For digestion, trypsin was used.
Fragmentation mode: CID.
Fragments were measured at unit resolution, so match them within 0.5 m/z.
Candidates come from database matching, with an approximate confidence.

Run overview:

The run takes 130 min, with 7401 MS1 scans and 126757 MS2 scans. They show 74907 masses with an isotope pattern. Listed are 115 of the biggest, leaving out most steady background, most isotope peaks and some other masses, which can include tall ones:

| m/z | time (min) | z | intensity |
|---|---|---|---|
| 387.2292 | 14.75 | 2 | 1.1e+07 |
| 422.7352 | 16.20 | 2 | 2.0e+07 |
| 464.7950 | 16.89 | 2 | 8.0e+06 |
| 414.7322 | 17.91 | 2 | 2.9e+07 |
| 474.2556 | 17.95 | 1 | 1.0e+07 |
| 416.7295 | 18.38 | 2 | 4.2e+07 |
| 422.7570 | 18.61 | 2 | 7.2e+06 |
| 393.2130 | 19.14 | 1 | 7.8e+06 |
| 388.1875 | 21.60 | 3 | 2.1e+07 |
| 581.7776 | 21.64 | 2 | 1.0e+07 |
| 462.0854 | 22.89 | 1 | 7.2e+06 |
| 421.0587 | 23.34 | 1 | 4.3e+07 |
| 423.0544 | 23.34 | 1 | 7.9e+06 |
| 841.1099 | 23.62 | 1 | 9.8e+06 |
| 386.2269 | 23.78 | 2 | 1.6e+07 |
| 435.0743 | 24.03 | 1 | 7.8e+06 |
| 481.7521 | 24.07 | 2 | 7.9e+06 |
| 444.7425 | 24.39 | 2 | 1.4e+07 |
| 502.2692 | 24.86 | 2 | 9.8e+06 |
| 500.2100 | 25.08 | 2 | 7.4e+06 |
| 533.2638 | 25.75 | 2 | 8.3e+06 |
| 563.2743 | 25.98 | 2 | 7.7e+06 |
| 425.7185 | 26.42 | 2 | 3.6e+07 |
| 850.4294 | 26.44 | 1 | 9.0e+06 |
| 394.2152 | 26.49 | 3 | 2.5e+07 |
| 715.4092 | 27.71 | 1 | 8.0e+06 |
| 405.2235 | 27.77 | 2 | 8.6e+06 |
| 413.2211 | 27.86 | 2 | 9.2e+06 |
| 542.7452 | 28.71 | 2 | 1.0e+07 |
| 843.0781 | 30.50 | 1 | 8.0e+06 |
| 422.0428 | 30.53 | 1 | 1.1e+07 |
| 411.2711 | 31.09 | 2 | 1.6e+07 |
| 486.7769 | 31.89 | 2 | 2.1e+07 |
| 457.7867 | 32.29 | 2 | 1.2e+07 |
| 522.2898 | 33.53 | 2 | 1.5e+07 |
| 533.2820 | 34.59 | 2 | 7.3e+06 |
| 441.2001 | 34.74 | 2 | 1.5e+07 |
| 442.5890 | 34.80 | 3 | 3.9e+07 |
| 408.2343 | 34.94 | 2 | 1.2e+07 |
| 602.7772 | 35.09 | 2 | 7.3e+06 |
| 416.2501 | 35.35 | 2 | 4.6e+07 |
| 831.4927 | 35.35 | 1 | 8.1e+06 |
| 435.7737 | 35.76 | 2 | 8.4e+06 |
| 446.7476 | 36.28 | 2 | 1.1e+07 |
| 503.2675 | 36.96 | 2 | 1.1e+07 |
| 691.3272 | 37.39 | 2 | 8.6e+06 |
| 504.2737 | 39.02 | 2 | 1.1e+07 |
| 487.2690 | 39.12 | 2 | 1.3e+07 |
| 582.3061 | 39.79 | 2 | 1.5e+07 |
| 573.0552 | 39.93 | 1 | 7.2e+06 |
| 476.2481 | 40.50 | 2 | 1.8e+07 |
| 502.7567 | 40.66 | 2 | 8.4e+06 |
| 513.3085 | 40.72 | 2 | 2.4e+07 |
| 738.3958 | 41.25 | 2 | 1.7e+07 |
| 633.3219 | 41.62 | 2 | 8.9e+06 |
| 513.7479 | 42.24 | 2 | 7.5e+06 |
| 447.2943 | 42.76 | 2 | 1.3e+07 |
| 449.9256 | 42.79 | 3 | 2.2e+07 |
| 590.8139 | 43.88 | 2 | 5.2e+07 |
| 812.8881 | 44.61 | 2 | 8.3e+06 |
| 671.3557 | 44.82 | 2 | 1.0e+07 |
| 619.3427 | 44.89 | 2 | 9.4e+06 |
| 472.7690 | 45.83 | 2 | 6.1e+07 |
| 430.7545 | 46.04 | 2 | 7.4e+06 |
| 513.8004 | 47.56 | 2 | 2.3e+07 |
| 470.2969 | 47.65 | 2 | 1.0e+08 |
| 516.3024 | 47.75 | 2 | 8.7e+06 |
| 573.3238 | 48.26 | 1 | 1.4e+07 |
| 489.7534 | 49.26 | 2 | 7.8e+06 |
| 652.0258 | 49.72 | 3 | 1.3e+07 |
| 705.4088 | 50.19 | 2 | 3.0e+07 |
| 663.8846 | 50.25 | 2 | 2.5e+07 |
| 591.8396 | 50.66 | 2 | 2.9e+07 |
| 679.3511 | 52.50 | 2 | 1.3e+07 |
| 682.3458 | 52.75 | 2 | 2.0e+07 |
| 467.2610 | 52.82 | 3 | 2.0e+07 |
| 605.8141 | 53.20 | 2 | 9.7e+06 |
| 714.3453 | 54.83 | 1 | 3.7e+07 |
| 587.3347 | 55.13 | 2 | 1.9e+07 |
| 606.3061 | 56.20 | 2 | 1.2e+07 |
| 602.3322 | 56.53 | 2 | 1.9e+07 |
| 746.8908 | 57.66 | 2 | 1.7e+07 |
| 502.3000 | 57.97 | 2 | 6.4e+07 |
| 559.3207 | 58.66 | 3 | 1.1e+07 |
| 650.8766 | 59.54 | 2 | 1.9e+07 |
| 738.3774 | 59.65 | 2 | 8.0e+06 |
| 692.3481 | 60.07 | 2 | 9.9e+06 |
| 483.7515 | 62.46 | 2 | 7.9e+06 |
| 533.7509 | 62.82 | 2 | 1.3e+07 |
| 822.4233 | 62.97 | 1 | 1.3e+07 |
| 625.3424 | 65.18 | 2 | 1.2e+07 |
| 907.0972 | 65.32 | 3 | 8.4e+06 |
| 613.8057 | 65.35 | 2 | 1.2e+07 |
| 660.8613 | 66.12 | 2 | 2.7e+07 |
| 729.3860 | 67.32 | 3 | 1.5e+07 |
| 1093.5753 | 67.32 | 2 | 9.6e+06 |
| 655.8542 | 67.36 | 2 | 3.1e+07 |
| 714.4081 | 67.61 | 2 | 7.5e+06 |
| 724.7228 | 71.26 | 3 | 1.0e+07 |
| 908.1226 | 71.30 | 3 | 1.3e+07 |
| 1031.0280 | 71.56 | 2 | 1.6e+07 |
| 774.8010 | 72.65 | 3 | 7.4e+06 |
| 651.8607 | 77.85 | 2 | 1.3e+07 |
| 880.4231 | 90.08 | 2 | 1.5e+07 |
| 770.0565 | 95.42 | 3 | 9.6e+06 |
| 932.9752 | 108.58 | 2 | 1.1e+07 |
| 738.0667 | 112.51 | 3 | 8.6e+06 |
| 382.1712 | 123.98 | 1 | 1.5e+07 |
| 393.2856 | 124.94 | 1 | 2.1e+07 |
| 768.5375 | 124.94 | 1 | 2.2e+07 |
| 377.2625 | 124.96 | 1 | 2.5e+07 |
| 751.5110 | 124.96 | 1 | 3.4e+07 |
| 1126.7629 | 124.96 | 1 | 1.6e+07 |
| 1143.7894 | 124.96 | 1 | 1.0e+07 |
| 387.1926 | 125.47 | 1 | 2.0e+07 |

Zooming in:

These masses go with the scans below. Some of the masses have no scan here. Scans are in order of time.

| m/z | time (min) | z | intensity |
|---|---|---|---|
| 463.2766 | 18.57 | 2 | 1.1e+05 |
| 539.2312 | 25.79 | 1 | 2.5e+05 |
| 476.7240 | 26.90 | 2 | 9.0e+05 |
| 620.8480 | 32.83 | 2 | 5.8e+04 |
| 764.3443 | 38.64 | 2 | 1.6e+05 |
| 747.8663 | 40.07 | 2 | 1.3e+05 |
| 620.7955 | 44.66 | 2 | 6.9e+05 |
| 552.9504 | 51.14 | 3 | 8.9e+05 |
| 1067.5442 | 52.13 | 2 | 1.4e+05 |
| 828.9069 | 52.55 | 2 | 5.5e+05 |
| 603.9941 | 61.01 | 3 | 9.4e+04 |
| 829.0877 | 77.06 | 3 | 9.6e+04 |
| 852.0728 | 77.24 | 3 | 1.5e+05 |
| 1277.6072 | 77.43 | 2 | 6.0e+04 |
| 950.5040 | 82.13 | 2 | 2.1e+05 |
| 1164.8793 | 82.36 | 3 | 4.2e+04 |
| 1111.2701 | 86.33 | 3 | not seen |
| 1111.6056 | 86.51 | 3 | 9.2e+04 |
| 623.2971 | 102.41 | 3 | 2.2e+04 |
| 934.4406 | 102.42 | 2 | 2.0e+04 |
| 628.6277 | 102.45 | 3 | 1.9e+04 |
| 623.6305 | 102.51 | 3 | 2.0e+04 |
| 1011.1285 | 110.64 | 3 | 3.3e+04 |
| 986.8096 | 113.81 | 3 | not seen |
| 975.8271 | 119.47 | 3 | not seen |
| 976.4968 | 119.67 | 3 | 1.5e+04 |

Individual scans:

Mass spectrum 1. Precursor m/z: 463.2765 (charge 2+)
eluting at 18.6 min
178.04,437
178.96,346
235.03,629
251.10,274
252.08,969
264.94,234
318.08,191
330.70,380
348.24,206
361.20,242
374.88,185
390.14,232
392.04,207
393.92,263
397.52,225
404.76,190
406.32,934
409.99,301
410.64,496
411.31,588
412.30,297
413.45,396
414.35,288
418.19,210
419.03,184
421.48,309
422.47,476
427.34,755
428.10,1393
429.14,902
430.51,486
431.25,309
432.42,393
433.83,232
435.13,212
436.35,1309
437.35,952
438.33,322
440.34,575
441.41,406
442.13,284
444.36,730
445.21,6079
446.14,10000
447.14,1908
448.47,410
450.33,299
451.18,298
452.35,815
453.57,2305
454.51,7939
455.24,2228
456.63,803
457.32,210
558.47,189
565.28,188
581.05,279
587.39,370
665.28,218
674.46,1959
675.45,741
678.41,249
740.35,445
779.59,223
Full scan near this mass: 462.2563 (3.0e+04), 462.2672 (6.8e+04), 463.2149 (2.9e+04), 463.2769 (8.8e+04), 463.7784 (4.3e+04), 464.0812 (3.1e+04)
Marked peaks: {"y3 +ITK": 361.20, "y5 +II": 587.39, "y6 +S": 674.46, "y7++ +H": 406.32, "b2 +NH": 252.08, "b4 +SI": 452.35, "b5 +I": 565.28, "b6 +I": 678.41, "b7 +T": 779.59, "y4-NH3": 457.32, "b2-NH3": 235.03, "b4-NH3": 435.13, "parent-H2O++": 454.51, "parent-NH3++": 455.24, "y6 13C": 675.45}
Peptide: NHSIIITK
Est. probability: 99%

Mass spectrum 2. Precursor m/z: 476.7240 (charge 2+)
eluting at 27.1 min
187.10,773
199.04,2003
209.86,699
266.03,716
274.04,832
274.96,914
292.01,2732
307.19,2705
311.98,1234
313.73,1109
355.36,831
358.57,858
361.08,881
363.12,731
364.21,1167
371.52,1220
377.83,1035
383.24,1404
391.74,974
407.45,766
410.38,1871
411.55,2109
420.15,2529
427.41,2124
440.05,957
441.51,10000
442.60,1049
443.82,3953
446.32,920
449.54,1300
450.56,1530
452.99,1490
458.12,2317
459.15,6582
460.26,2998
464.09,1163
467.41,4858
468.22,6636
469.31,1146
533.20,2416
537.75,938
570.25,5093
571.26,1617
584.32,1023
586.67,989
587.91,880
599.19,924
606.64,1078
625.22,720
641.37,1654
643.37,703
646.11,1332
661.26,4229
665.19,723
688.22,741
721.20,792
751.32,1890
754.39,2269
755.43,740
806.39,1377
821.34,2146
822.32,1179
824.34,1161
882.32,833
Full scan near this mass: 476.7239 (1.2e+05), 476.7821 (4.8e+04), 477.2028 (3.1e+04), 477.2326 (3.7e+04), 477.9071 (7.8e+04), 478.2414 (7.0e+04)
Marked peaks: {"y2 +C[+57.0215]K": 307.19, "y5 +QII": 661.26, "y6 +C[+57.0215]": 821.34, "b2 +MC[+57.0215]": 292.01, "b6": 806.39, "y5-H2O": 643.37, "b2-H2O": 274.04, "y3 or b3": 420.15, "b4 or y4": 533.20, "parent-H2O++": 467.41, "y6 13C": 822.32}
Peptide: MC[+57.0215]QIIC[+57.0215]K
Est. probability: 98%

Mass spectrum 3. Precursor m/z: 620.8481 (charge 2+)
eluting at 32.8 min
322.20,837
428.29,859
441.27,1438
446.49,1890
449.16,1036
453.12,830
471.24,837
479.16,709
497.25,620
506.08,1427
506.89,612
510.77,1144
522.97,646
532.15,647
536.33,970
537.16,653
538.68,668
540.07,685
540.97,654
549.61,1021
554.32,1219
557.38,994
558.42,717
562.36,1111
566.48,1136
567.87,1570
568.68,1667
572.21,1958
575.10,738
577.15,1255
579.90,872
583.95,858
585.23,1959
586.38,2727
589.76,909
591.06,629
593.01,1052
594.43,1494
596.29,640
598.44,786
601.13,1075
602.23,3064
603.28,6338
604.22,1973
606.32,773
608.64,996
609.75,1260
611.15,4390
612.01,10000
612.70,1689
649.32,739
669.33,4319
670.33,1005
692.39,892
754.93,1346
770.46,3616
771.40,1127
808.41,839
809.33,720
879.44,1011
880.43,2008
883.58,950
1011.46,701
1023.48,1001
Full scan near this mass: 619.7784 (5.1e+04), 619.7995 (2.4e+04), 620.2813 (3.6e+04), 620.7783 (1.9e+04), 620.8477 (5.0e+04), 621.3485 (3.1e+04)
Marked peaks: {"y4": 428.29, "y7 +GPS": 669.33, "y8 +T": 770.46, "y9 +L": 883.58, "y10 +Q": 1011.46, "b5": 471.24, "b6 +T": 572.21, "b11": 1023.48, "b5-H2O": 453.12, "b6-H2O": 554.32, "parent-H2O++": 612.01, "y7 13C": 670.33, "y8 13C": 771.40}
Peptide: AASQLTGPSPIAK
Est. probability: 99%

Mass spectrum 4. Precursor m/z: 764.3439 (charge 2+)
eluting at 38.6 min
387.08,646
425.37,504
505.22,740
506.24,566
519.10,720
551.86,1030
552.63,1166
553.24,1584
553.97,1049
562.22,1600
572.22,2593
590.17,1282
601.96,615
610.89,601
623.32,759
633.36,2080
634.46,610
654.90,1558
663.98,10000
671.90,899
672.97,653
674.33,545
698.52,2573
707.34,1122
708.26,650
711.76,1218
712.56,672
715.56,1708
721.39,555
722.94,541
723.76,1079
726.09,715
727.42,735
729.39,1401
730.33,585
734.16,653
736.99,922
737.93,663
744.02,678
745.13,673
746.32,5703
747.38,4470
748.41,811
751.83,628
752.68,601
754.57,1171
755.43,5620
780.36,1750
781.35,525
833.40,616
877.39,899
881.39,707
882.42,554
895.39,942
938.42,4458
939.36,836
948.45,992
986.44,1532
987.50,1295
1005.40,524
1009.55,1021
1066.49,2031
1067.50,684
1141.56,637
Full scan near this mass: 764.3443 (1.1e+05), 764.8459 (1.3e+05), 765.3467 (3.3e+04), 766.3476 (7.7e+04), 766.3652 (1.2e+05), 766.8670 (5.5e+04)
Marked peaks: {"y5": 505.22, "y6 +G": 562.22, "y7 +A": 633.36, "y8 +F": 780.36, "y9 +T": 881.39, "y10 +G": 938.42, "y11 +A": 1009.55, "y12 +G": 1066.49, "y14++ +PY": 663.98, "y15++ +S": 707.34, "b6": 519.10, "b7 +A": 590.17, "b10 +GTF": 895.39, "y14-H2O++": 654.90, "b7-H2O": 572.22, "b10-H2O": 877.39, "b11-H2O": 948.45, "b12-H2O": 1005.40, "parent-H2O++": 755.43, "y7 13C": 634.46, "y8 13C": 781.35, "y10 13C": 939.36, "y12 13C": 1067.50}
Peptide: GGSPYGAGTFAGADGSR
Est. probability: 99%

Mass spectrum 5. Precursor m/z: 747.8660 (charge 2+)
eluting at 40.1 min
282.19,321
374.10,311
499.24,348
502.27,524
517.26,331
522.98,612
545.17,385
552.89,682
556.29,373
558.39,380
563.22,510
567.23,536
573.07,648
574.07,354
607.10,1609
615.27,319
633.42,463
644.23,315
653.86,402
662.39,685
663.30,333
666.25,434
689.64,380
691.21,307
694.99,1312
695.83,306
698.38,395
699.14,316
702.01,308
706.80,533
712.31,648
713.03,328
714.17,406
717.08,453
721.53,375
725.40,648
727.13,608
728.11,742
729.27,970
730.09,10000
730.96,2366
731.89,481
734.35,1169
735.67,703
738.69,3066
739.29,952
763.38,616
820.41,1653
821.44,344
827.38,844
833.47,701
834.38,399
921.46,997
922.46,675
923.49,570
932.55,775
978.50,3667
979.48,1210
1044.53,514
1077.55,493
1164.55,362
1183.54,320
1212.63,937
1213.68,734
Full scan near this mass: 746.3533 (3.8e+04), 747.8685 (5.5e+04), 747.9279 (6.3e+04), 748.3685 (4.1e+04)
Marked peaks: {"y5": 567.23, "y6 +V": 666.25, "y7 +P": 763.38, "y8 +G": 820.41, "y9 +T": 921.46, "y10 +G": 978.50, "y11 +V": 1077.55, "y12 +S": 1164.55, "b5": 517.26, "b5-H2O": 499.24, "b6-H2O": 556.29, "parent-H2O++": 738.69, "y8 13C": 821.44, "y9 13C": 922.46, "y10 13C": 979.48}
Peptide: IGC[+57.0215]SVGTGPVDAAYK
Est. probability: 99%

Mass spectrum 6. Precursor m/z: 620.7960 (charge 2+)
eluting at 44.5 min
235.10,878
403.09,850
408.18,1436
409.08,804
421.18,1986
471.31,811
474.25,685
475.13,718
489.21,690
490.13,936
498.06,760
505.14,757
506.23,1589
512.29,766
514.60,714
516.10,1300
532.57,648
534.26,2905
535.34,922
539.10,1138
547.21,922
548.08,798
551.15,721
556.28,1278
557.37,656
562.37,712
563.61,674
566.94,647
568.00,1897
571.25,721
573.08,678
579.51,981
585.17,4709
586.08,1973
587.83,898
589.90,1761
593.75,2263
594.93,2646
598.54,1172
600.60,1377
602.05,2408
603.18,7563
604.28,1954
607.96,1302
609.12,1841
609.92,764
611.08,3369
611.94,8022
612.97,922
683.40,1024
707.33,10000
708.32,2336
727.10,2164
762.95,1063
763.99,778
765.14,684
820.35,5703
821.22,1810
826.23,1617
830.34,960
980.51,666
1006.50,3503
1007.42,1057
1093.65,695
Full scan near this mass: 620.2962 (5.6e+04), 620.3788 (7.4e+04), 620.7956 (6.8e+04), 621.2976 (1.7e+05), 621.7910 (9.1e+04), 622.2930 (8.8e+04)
Marked peaks: {"y3 +FNK": 408.18, "y6 +SPD": 707.33, "y7 +I": 820.35, "y9 +GE": 1006.50, "y10 +S": 1093.65, "y10++": 547.21, "b2 +FS": 235.10, "b4 +GE": 421.18, "b5 +I": 534.26, "b9": 980.51, "y4-H2O": 505.14, "b4-H2O": 403.09, "y4-NH3 or a5": 506.23, "b6-H2O or y5-NH3": 603.18, "parent-H2O++": 611.94, "b5 13C": 535.34, "y6 13C": 708.32, "y7 13C": 821.22, "y9 13C": 1007.42}
Peptide: FSGEISPDFNK
Est. probability: 99%

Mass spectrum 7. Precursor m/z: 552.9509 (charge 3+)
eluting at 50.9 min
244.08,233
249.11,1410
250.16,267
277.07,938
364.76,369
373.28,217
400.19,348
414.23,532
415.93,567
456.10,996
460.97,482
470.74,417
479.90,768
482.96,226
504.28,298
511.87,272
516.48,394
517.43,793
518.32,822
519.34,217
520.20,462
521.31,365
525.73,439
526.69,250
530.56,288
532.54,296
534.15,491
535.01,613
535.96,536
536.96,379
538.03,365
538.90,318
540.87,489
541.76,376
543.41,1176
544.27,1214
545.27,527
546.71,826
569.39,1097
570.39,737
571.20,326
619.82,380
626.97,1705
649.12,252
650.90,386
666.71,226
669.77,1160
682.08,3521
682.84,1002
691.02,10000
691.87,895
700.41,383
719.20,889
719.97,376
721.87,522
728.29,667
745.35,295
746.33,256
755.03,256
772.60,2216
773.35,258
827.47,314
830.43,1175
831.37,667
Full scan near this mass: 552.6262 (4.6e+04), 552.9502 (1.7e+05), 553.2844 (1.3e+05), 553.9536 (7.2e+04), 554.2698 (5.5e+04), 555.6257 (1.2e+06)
Marked peaks: {"y2 +PK": 244.08, "y4 +FI": 504.28, "y7 +PDN": 830.43, "y10++ +AHV": 569.39, "y11++ +D": 626.97, "y12++ +Q": 691.02, "y13++ +Y": 772.60, "b2 +LY": 277.07, "b6": 728.29, "b7 +V": 827.47, "y12-H2O++": 682.08, "a2": 249.11, "y7 13C": 831.37}
Peptide: LYQDAHVPDNFIPK
Est. probability: 98%

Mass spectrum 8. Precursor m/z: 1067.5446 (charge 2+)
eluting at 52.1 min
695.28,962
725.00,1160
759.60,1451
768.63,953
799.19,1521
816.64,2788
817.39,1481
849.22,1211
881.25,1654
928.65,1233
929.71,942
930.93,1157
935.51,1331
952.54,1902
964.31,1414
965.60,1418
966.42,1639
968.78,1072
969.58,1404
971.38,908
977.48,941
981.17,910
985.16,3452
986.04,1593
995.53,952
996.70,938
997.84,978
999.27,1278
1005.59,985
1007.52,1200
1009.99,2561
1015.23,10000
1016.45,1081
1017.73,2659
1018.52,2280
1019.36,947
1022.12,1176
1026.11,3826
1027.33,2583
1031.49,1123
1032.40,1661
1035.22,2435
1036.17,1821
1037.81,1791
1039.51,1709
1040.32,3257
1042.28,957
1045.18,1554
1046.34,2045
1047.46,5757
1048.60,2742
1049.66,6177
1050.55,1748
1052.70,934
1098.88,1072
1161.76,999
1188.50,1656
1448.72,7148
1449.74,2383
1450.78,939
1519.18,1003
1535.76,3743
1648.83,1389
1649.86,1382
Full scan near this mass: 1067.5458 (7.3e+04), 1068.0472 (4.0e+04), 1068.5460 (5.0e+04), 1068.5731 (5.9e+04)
Marked peaks: {"y6": 695.28, "y8 +QE": 952.54, "y10 +HV": 1188.50, "y12 +PY": 1448.72, "y12++": 725.00, "y13 +S": 1535.76, "y13++": 768.63, "y14 +L": 1648.83, "y18++": 1009.99, "y8-NH3": 935.51, "y12 13C": 1449.74, "y14 13C": 1649.86}
Peptide: DSAVLLSPYHVQEQGTYVK
Est. probability: 50%
Next best: DSAVILSPYHVQEQGTYVK (prob. 50%)
These differ only by I and L, which have the same mass.

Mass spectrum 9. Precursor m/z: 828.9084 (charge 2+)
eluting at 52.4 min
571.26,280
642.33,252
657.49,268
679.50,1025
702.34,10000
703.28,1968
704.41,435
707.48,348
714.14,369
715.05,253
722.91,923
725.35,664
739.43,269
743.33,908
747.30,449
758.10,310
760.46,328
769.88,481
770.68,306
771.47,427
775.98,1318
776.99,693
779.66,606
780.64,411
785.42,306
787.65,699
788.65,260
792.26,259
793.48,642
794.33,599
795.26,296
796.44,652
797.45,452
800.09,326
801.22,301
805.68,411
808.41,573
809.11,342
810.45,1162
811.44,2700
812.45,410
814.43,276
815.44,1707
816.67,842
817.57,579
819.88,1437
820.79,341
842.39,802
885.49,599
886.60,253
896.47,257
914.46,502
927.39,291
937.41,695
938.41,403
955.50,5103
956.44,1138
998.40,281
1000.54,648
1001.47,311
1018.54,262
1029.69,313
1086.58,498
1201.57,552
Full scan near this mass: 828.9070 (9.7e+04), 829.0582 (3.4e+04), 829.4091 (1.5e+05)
Marked peaks: {"y6": 702.34, "y7 +I": 815.44, "y8 +V": 914.46, "y10 +GD": 1086.58, "y11 +D": 1201.57, "y13++ +DQ": 722.91, "b5": 571.26, "b7 +GD": 743.33, "b8 +V": 842.39, "b9 +I": 955.50, "y8-H2O": 896.47, "b7-H2O": 725.35, "b9-H2O": 937.41, "a8": 814.43, "parent-H2O++": 819.88, "y6 13C": 703.28, "b9 13C": 956.44}
Peptide: VIDQDGDVIPLSDDR
Est. probability: 99%

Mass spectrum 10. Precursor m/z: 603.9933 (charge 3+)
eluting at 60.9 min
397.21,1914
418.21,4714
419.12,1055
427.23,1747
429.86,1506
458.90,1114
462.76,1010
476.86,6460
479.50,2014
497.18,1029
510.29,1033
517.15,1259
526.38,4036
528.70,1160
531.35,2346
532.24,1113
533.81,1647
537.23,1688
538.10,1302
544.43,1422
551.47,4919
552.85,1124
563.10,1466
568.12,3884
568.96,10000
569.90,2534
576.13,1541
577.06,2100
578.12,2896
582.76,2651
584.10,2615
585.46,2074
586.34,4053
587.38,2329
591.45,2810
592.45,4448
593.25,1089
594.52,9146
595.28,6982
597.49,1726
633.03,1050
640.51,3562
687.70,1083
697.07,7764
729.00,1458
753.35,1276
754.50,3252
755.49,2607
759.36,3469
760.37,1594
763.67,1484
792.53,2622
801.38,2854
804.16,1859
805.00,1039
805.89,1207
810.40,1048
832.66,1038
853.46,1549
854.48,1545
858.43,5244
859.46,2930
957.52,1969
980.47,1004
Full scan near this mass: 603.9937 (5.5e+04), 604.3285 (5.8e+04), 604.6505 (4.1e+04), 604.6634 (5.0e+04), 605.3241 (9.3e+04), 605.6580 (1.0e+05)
Marked peaks: {"y4": 418.21, "y5 +L": 531.35, "y7 +DL": 759.36, "y8 +V": 858.43, "y8++": 429.86, "y9 +V": 957.52, "y9++": 479.50, "y10++ +V": 528.70, "b8": 853.46, "b8++": 427.23, "b9++ +V": 476.86, "b10++ +V": 526.38, "b12++ +DL": 640.51, "b13++ +L": 697.07, "b15++ +DV": 804.16, "b16++ +G": 832.66, "b5-H2O": 537.23, "b14++ or b7": 754.50, "y4 13C": 419.12, "y5 13C": 532.24, "y7 13C": 760.37, "y8 13C": 859.46}
Peptide: TQHTSAQVVVDLLDVGK
Est. probability: 99%

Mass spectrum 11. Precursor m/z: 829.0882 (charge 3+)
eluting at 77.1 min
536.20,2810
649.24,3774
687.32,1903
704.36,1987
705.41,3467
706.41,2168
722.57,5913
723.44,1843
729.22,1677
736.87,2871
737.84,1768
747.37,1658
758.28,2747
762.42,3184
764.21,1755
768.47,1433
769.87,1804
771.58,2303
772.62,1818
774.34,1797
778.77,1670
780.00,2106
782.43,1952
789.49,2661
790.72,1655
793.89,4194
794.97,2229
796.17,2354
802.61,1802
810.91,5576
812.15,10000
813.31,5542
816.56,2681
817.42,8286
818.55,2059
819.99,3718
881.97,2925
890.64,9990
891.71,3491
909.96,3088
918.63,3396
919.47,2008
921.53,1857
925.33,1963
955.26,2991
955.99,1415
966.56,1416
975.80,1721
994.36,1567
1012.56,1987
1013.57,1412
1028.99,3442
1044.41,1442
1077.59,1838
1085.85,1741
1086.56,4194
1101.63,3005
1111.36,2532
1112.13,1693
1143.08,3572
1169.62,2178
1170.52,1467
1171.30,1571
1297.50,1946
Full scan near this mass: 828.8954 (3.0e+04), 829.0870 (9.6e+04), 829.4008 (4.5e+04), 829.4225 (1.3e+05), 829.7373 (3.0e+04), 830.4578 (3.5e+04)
Marked peaks: {"y4": 536.20, "y5 +L": 649.24, "y6 +Y": 812.15, "y7 +L": 925.33, "y8 +S": 1012.56, "y12++": 704.36, "y13++ +K": 768.47, "y15++ +PF": 890.64, "y16++ +E": 955.26, "y17++ +F": 1028.99, "y18++ +D": 1085.85, "y19+++ +I": 762.42, "b6": 705.41, "b9 +PFK": 1077.59, "b13++": 736.87, "b16++ +SLY": 918.63, "b20++": 1169.62, "b6-H2O": 687.32, "y6 13C": 813.31, "y8 13C": 1013.57}
Peptide: VTIDFEPFKPINASLYLC[+57.0215]DNK at M+1
Est. probability: 99%

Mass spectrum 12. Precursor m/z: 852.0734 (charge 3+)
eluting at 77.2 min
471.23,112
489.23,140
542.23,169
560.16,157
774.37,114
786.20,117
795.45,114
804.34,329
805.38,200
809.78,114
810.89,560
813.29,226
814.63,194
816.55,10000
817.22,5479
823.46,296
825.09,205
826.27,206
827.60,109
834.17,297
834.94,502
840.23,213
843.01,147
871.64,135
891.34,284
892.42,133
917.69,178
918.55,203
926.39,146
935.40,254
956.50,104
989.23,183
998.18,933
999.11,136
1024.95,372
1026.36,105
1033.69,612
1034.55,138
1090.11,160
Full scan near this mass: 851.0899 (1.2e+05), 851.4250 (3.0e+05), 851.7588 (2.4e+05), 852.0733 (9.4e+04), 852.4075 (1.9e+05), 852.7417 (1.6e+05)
Marked peaks: {"y7": 804.34, "y8 +S": 891.34, "y18++": 998.18, "b10": 813.29, "b17-H2O++": 823.46, "y7 13C": 805.38, "y8 13C": 892.42}
Peptide: SGASSVAPGVLC[+57.0215]VLDSYSGEELNSR
Est. probability: 90%

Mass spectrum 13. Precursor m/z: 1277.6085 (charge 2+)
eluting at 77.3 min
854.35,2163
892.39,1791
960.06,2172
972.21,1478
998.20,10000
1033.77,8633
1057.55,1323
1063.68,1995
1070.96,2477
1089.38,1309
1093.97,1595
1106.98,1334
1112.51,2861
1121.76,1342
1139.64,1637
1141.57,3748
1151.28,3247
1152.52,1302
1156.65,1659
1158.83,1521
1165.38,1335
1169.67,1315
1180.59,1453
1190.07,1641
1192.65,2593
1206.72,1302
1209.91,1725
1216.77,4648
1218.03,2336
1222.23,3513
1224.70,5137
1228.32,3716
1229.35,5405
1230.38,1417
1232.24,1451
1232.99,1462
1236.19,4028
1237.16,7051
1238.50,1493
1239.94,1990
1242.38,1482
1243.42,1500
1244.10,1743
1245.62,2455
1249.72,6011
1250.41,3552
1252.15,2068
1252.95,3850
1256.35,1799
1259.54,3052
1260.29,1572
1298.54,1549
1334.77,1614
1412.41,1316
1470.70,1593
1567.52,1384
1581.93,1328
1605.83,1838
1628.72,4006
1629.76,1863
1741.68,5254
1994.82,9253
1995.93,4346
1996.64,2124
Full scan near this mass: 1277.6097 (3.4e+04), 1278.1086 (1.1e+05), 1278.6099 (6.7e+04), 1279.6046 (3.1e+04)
Marked peaks: {"y10": 1141.57, "y11 +D": 1256.35, "y14 +C[+57.0215]VL": 1628.72, "y15 +L": 1741.68, "y18 +PGV": 1994.82, "y18++": 998.20, "y19++ +A": 1033.77, "b14": 1298.54, "y11-H2O": 1238.50, "y14 13C": 1629.76, "y18 13C": 1995.93}
Peptide: SGASSVAPGVLC[+57.0215]VLDSYSGEELNSR
Est. probability: 90%

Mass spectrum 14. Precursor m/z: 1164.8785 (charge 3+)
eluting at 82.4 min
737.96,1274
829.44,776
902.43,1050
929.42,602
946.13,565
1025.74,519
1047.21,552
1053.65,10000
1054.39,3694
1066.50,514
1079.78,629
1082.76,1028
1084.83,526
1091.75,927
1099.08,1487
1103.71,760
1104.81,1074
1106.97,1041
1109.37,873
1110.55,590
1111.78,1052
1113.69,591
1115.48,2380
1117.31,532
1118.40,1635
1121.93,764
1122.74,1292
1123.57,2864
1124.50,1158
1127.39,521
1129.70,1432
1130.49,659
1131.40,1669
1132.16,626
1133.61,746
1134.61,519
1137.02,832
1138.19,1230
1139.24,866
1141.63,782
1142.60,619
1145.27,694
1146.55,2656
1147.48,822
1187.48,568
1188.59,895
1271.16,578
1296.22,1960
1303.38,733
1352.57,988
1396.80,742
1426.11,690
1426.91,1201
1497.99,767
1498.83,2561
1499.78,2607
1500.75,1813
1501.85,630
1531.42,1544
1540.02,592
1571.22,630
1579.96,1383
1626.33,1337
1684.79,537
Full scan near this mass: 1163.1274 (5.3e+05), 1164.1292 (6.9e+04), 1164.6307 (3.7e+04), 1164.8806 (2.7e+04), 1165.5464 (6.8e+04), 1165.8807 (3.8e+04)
Marked peaks: {"y7": 929.42, "y12++": 737.96, "y16++": 946.13, "y23++": 1296.22, "y24++ +I": 1352.57, "y25++ +F": 1426.11, "y27++ +PI": 1531.42, "y28++ +P": 1579.96, "y28+++": 1053.65, "y29+++ +N": 1091.75, "b8": 902.43, "b21++": 1109.37, "b16-NH3": 1684.79}
Peptide: YGNPPIFITENGIADVDSDPTMTDPLDDWKR
Est. probability: 90%

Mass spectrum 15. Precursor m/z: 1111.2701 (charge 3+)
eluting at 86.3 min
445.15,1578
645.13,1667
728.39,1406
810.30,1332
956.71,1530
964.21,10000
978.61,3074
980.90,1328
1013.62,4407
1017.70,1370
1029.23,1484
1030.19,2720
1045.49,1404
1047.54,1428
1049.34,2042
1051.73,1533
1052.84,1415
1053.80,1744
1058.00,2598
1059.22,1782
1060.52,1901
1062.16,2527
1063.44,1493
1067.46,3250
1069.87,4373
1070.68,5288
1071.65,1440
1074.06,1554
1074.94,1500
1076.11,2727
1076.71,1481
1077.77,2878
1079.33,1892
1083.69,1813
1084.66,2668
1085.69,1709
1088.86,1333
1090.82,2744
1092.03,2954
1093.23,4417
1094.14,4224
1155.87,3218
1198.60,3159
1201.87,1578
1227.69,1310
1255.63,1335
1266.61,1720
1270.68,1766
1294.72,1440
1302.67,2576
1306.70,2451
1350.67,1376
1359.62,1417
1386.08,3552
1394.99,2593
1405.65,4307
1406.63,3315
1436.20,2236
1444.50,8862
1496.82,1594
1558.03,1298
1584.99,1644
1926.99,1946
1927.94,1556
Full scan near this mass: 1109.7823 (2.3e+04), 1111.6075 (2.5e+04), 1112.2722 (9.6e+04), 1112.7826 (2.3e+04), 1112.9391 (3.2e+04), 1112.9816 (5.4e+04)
Marked peaks: {"y4": 445.15, "y7 +LAV": 728.39, "y10 +NLE": 1084.66, "y11 +N": 1198.60, "y14 +GQL": 1496.82, "y18": 1926.99, "y18++": 964.21, "y19++ +V": 1013.62, "y20++ +V": 1063.44, "b13": 1306.70, "b14 +V": 1405.65, "b21++": 1067.46, "b25++": 1302.67, "b26++ +L": 1359.62, "b27++ +A": 1394.99, "b28++ +V": 1444.50, "b30++ +NL": 1558.03, "y12-NH3": 1294.72, "y10 13C": 1085.69, "b14 13C": 1406.63, "y18 13C": 1927.94}
Peptide: GQVLHATVNDATVVPFVSGQLNNLELAVNLAK
Est. probability: 90%

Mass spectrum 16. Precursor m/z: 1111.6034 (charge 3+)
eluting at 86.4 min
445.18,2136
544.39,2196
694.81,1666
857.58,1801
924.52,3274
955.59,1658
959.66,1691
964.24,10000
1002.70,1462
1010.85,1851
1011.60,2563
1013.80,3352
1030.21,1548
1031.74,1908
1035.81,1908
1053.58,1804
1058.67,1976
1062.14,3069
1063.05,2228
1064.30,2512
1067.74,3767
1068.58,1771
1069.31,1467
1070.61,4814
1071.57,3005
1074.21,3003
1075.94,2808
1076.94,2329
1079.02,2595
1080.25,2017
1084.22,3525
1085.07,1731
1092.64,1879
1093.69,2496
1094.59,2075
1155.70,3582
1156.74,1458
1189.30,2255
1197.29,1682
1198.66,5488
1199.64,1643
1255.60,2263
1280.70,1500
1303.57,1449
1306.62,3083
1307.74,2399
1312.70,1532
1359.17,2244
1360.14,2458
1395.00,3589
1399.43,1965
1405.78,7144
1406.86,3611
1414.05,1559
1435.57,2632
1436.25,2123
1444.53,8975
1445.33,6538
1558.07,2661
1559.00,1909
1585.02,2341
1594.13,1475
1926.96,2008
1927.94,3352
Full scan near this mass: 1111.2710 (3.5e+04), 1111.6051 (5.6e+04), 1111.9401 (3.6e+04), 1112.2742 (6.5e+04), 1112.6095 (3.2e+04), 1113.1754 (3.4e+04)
Marked peaks: {"y4": 445.18, "y5 +V": 544.39, "y8 +ELA": 857.58, "y11 +NNL": 1198.66, "y18": 1926.96, "y18++": 964.24, "y19++ +V": 1013.80, "y27++": 1399.43, "b13": 1306.62, "b14 +V": 1405.78, "b21++": 1067.74, "b26++": 1359.17, "b27++ +A": 1395.00, "b28++ +V": 1444.53, "b30++ +NL": 1558.07, "b21-H2O++": 1058.67, "b20++ or y29-H2O+++": 1010.85, "y11 13C": 1199.64, "b13 13C": 1307.74, "b14 13C": 1406.86}
Peptide: GQVLHATVNDATVVPFVSGQLNNLELAVNLAK at M+1
Est. probability: 65%
Next best: GQVLHATVNDATVVPFVSGQLN[+0.9840]NLELAVNLAK (prob. 10%); GQVLHATVNDATVVPFVSGQLNN[+0.9840]LELAVNLAK (prob. 10%)

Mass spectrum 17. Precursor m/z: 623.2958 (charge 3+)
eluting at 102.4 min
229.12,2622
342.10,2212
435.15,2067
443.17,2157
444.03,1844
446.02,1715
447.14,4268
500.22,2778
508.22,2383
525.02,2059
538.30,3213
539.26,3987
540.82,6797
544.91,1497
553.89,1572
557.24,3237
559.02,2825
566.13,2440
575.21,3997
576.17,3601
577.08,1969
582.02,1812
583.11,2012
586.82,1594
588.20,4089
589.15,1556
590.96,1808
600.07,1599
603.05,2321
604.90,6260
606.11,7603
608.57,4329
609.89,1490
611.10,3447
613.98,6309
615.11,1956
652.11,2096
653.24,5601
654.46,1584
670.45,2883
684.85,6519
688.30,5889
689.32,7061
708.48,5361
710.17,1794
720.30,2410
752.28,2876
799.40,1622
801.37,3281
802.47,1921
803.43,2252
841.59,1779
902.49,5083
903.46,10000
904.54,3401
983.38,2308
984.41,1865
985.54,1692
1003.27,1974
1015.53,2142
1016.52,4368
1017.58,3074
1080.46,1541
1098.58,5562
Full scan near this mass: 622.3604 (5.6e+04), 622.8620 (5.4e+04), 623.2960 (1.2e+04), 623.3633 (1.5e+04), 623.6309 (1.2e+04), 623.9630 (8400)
Marked peaks: {"y3 +MER": 435.15, "y4 +M": 566.13, "y5 +S": 653.24, "y6 +V": 752.28, "y11++": 684.85, "y12++ +A": 720.30, "y14++ +LE": 841.59, "b5": 500.22, "b9": 1003.27, "b10++ +L": 559.02, "b11++ +V": 608.57, "b12++ +S": 652.11, "b13-H2O++": 708.48}
Peptide: ADLEAPFQMLVSMMER
Est. probability: 90%

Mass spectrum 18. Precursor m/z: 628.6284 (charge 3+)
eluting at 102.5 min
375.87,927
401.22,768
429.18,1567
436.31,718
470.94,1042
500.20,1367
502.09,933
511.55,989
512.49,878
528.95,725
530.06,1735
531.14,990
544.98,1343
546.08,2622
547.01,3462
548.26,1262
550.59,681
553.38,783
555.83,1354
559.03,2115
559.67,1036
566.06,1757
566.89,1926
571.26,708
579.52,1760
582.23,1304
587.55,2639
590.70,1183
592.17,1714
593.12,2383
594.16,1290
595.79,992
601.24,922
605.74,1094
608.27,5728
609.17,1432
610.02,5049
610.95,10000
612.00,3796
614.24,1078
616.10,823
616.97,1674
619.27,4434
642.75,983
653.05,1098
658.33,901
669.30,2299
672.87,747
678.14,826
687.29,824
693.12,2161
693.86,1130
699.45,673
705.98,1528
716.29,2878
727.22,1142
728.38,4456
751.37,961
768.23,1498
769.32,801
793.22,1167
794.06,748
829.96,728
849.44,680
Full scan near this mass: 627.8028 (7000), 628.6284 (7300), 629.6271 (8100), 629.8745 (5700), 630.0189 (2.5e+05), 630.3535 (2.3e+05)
Marked peaks: {"y4": 582.23, "y5 +S": 669.30, "y6 +V": 768.23, "y11++": 693.12, "y12++ +A": 728.38, "y14++ +LE": 849.44, "b4": 429.18, "b5 +A": 500.20, "b10++": 559.03, "b11++ +V": 608.27, "a4": 401.22, "y6 13C": 769.32}
Peptide: ADLEAPFQMLVSM[+15.9949]MER
Est. probability: 45%
Next best: ADLEAPFQMLVSMM[+15.9949]ER (prob. 45%)
Same sequence; the site is what is uncertain.

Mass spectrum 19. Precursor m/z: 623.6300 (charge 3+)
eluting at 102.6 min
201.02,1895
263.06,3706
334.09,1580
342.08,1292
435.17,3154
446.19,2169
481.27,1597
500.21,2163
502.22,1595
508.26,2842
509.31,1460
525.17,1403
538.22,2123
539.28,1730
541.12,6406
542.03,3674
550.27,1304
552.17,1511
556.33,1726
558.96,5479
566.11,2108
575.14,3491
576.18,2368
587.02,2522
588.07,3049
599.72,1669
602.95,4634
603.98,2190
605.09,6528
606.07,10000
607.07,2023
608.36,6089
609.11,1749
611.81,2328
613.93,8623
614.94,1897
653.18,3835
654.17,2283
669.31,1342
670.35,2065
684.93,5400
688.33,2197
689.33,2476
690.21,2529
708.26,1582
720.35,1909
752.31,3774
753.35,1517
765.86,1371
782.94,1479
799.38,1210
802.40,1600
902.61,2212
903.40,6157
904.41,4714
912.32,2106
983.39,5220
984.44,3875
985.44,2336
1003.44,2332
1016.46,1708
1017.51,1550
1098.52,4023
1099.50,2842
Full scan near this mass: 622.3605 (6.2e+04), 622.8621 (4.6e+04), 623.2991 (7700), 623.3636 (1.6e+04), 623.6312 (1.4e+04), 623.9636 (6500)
Marked peaks: {"y3 +MER": 435.17, "y4 +M": 566.11, "y5 +S": 653.18, "y6 +V": 752.31, "y11++": 684.93, "y12++ +A": 720.35, "b5": 500.21, "b9": 1003.44, "b9++": 502.22, "b10++ +L": 558.96, "b11++ +V": 608.36, "b14++ +SMM": 782.94, "y6 13C": 753.35}
Peptide: ADLEAPFQMLVSMMER at M+1
Est. probability: 90%

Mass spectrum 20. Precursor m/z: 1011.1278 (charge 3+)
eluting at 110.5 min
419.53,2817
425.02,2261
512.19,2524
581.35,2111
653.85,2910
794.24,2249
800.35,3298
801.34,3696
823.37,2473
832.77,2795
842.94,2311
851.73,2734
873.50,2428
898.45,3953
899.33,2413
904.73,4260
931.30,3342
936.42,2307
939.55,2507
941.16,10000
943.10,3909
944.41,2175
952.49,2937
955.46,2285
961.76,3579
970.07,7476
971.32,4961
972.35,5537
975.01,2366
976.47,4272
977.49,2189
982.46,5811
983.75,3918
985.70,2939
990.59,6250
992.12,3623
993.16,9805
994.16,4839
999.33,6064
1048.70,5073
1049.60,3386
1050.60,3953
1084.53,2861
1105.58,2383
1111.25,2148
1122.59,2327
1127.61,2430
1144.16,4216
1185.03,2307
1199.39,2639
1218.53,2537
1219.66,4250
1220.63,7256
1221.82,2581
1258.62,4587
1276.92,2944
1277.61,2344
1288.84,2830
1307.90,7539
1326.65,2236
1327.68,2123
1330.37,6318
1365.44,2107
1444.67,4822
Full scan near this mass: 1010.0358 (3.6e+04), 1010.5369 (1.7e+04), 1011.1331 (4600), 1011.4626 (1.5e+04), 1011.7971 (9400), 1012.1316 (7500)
Marked peaks: {"y3 +FMK": 425.02, "y4 +S": 512.19, "y8": 898.45, "y11 +FNV": 1258.62, "y16++": 851.73, "y21++": 1122.59, "y24++ +PC[+57.0215]L": 1307.90, "y25++ +D": 1365.44, "b8": 976.47, "b20++": 1111.25, "y18-H2O++": 955.46, "b10-H2O": 1199.39, "b14-H2O++": 800.35, "y15++ or y7-NH3": 794.24, "y8 13C": 899.33, "b8 13C": 977.49}
Peptide: [+42.0106]-MEDPC[+57.0215]LSTQLIDGDGVFNVSGLESFMK
Est. probability: 90%

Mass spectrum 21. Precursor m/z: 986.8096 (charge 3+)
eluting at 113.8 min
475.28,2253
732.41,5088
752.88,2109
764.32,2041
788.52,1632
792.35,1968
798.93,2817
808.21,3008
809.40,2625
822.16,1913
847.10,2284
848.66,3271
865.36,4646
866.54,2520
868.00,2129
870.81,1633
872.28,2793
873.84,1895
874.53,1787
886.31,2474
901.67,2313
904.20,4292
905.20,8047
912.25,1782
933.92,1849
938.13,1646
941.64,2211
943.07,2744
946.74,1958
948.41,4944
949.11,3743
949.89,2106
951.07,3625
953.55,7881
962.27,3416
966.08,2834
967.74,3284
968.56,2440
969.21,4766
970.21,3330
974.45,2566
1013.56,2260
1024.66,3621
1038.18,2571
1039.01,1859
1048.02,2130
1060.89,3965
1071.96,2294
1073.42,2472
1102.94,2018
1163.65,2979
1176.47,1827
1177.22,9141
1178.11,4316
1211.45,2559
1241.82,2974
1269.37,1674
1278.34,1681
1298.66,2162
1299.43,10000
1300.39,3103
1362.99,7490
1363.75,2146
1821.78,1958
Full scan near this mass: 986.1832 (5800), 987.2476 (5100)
Marked peaks: {"y5": 475.28, "y8 +GFE": 808.21, "y9 +G": 865.36, "y10 +T": 966.08, "y13 +DST": 1269.37, "b9": 905.20, "b14++": 732.41, "b15++ +I": 788.52, "b18++ +IDS": 946.74, "b25++": 1278.34, "b27++ +GI": 1362.99, "y9 13C": 866.54}
Peptide: N[+0.9840]MITGTSQADC[+57.0215]AVLIIDSTTGGFEAGISK
Est. probability: 55%
Next best: NMITGTSQ[+0.9840]ADC[+57.0215]AVLIIDSTTGGFEAGISK (prob. 20%); NMITGTSQADC[+57.0215]AVLIIDSTTGGFEAGISK at M+1 (prob. 10%)

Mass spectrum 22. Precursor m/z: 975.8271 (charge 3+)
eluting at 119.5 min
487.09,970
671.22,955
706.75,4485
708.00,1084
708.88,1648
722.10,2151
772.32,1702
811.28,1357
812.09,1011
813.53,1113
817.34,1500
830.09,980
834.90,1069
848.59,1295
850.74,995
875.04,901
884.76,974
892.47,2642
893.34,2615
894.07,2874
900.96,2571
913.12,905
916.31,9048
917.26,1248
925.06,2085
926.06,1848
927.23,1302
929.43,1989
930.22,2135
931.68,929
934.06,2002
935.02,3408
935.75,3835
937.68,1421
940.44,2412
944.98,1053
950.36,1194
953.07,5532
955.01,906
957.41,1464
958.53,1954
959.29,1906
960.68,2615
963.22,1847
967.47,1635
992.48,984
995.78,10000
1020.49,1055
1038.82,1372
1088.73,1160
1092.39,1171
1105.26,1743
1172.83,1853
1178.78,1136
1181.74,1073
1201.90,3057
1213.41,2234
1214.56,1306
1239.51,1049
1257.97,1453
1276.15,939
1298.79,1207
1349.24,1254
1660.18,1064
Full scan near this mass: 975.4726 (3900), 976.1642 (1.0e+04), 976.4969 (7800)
Marked peaks: {"y19++": 963.22, "b6": 487.09, "b9 +DVA": 772.32, "b11 +AS": 930.22, "b14 +ALV": 1213.41, "b16++ +GA": 671.22, "b17++ +A": 706.75, "b19++ +NV": 813.53, "b27-H2O++": 1201.90, "b28-H2O++": 1257.97, "b14 13C": 1214.56}
Peptide: SAGIASDVAASALVGAANVFGTMIASSLMDK
Est. probability: 60%

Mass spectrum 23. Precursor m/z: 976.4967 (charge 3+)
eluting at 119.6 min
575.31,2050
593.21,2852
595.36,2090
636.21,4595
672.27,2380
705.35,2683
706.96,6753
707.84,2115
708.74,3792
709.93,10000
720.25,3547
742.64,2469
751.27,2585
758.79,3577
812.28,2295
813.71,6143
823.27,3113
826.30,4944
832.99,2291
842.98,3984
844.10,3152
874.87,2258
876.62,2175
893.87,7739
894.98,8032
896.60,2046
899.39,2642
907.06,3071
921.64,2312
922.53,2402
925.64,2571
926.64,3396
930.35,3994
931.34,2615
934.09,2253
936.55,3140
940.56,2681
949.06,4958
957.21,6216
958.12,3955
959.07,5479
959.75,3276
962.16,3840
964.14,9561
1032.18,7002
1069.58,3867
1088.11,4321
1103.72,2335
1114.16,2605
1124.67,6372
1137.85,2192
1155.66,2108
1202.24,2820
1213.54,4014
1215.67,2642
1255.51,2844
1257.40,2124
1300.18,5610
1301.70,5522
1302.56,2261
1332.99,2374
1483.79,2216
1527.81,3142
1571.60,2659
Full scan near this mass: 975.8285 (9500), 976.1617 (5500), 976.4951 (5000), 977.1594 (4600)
Marked peaks: {"y5": 593.21, "y7 +AS": 751.27, "y12": 1300.18, "b11": 930.35, "b14 +ALV": 1213.54, "b15++ +G": 636.21, "b17++ +AA": 706.96, "b19++ +NV": 813.71, "b24++": 1088.11, "b29++": 1332.99, "b13 or b25-H2O++": 1114.16, "b11 13C": 931.34}
Peptide: SAGIASDVAASALVGAANVFGTMIASSLMDK at M+2
Est. probability: 55%
Next best: FMVLTIGAPVFNLDGEVLGMIDWFSR (prob. 20%)
Another sequence also explains some of the peaks.

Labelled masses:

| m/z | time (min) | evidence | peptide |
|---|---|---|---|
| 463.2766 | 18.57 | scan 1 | NHSIIITK |
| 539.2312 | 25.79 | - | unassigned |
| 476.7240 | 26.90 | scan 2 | MC[+57.0215]QIIC[+57.0215]K |
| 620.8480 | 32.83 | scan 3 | AASQLTGPSPIAK |
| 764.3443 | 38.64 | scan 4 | GGSPYGAGTFAGADGSR |
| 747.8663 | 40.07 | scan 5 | IGC[+57.0215]SVGTGPVDAAYK |
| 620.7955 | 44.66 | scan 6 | FSGEISPDFNK |
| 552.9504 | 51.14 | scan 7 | LYQDAHVPDNFIPK |
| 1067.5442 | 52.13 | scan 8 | DSAVLLSPYHVQEQGTYVK (I or L uncertain) |
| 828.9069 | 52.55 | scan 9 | VIDQDGDVIPLSDDR |
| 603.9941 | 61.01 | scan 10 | TQHTSAQVVVDLLDVGK |
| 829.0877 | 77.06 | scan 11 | VTIDFEPFKPINASLYLC[+57.0215]DNK at M+1 |
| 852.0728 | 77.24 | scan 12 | SGASSVAPGVLC[+57.0215]VLDSYSGEELNSR |
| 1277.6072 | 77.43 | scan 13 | SGASSVAPGVLC[+57.0215]VLDSYSGEELNSR |
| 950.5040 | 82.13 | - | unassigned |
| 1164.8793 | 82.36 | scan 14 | YGNPPIFITENGIADVDSDPTMTDPLDDWKR |
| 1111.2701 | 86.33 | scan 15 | GQVLHATVNDATVVPFVSGQLNNLELAVNLAK |
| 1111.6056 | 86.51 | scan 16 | GQVLHATVNDATVVPFVSGQLNNLELAVNLAK at M+1 (modification uncertain) |
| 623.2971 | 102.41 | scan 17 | ADLEAPFQMLVSMMER |
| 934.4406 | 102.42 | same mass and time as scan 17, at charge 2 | ADLEAPFQMLVSMMER |
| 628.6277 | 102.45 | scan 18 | ADLEAPFQMLVSM[+15.9949]MER (site uncertain) |
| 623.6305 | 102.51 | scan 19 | ADLEAPFQMLVSMMER at M+1 |
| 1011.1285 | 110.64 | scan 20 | [+42.0106]-MEDPC[+57.0215]LSTQLIDGDGVFNVSGLESFMK |
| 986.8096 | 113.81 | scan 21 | N[+0.9840]MITGTSQADC[+57.0215]AVLIIDSTTGGFEAGISK (modification uncertain) |
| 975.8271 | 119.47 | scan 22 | SAGIASDVAASALVGAANVFGTMIASSLMDK (uncertain) |
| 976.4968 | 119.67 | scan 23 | SAGIASDVAASALVGAANVFGTMIASSLMDK at M+2 (uncertain) |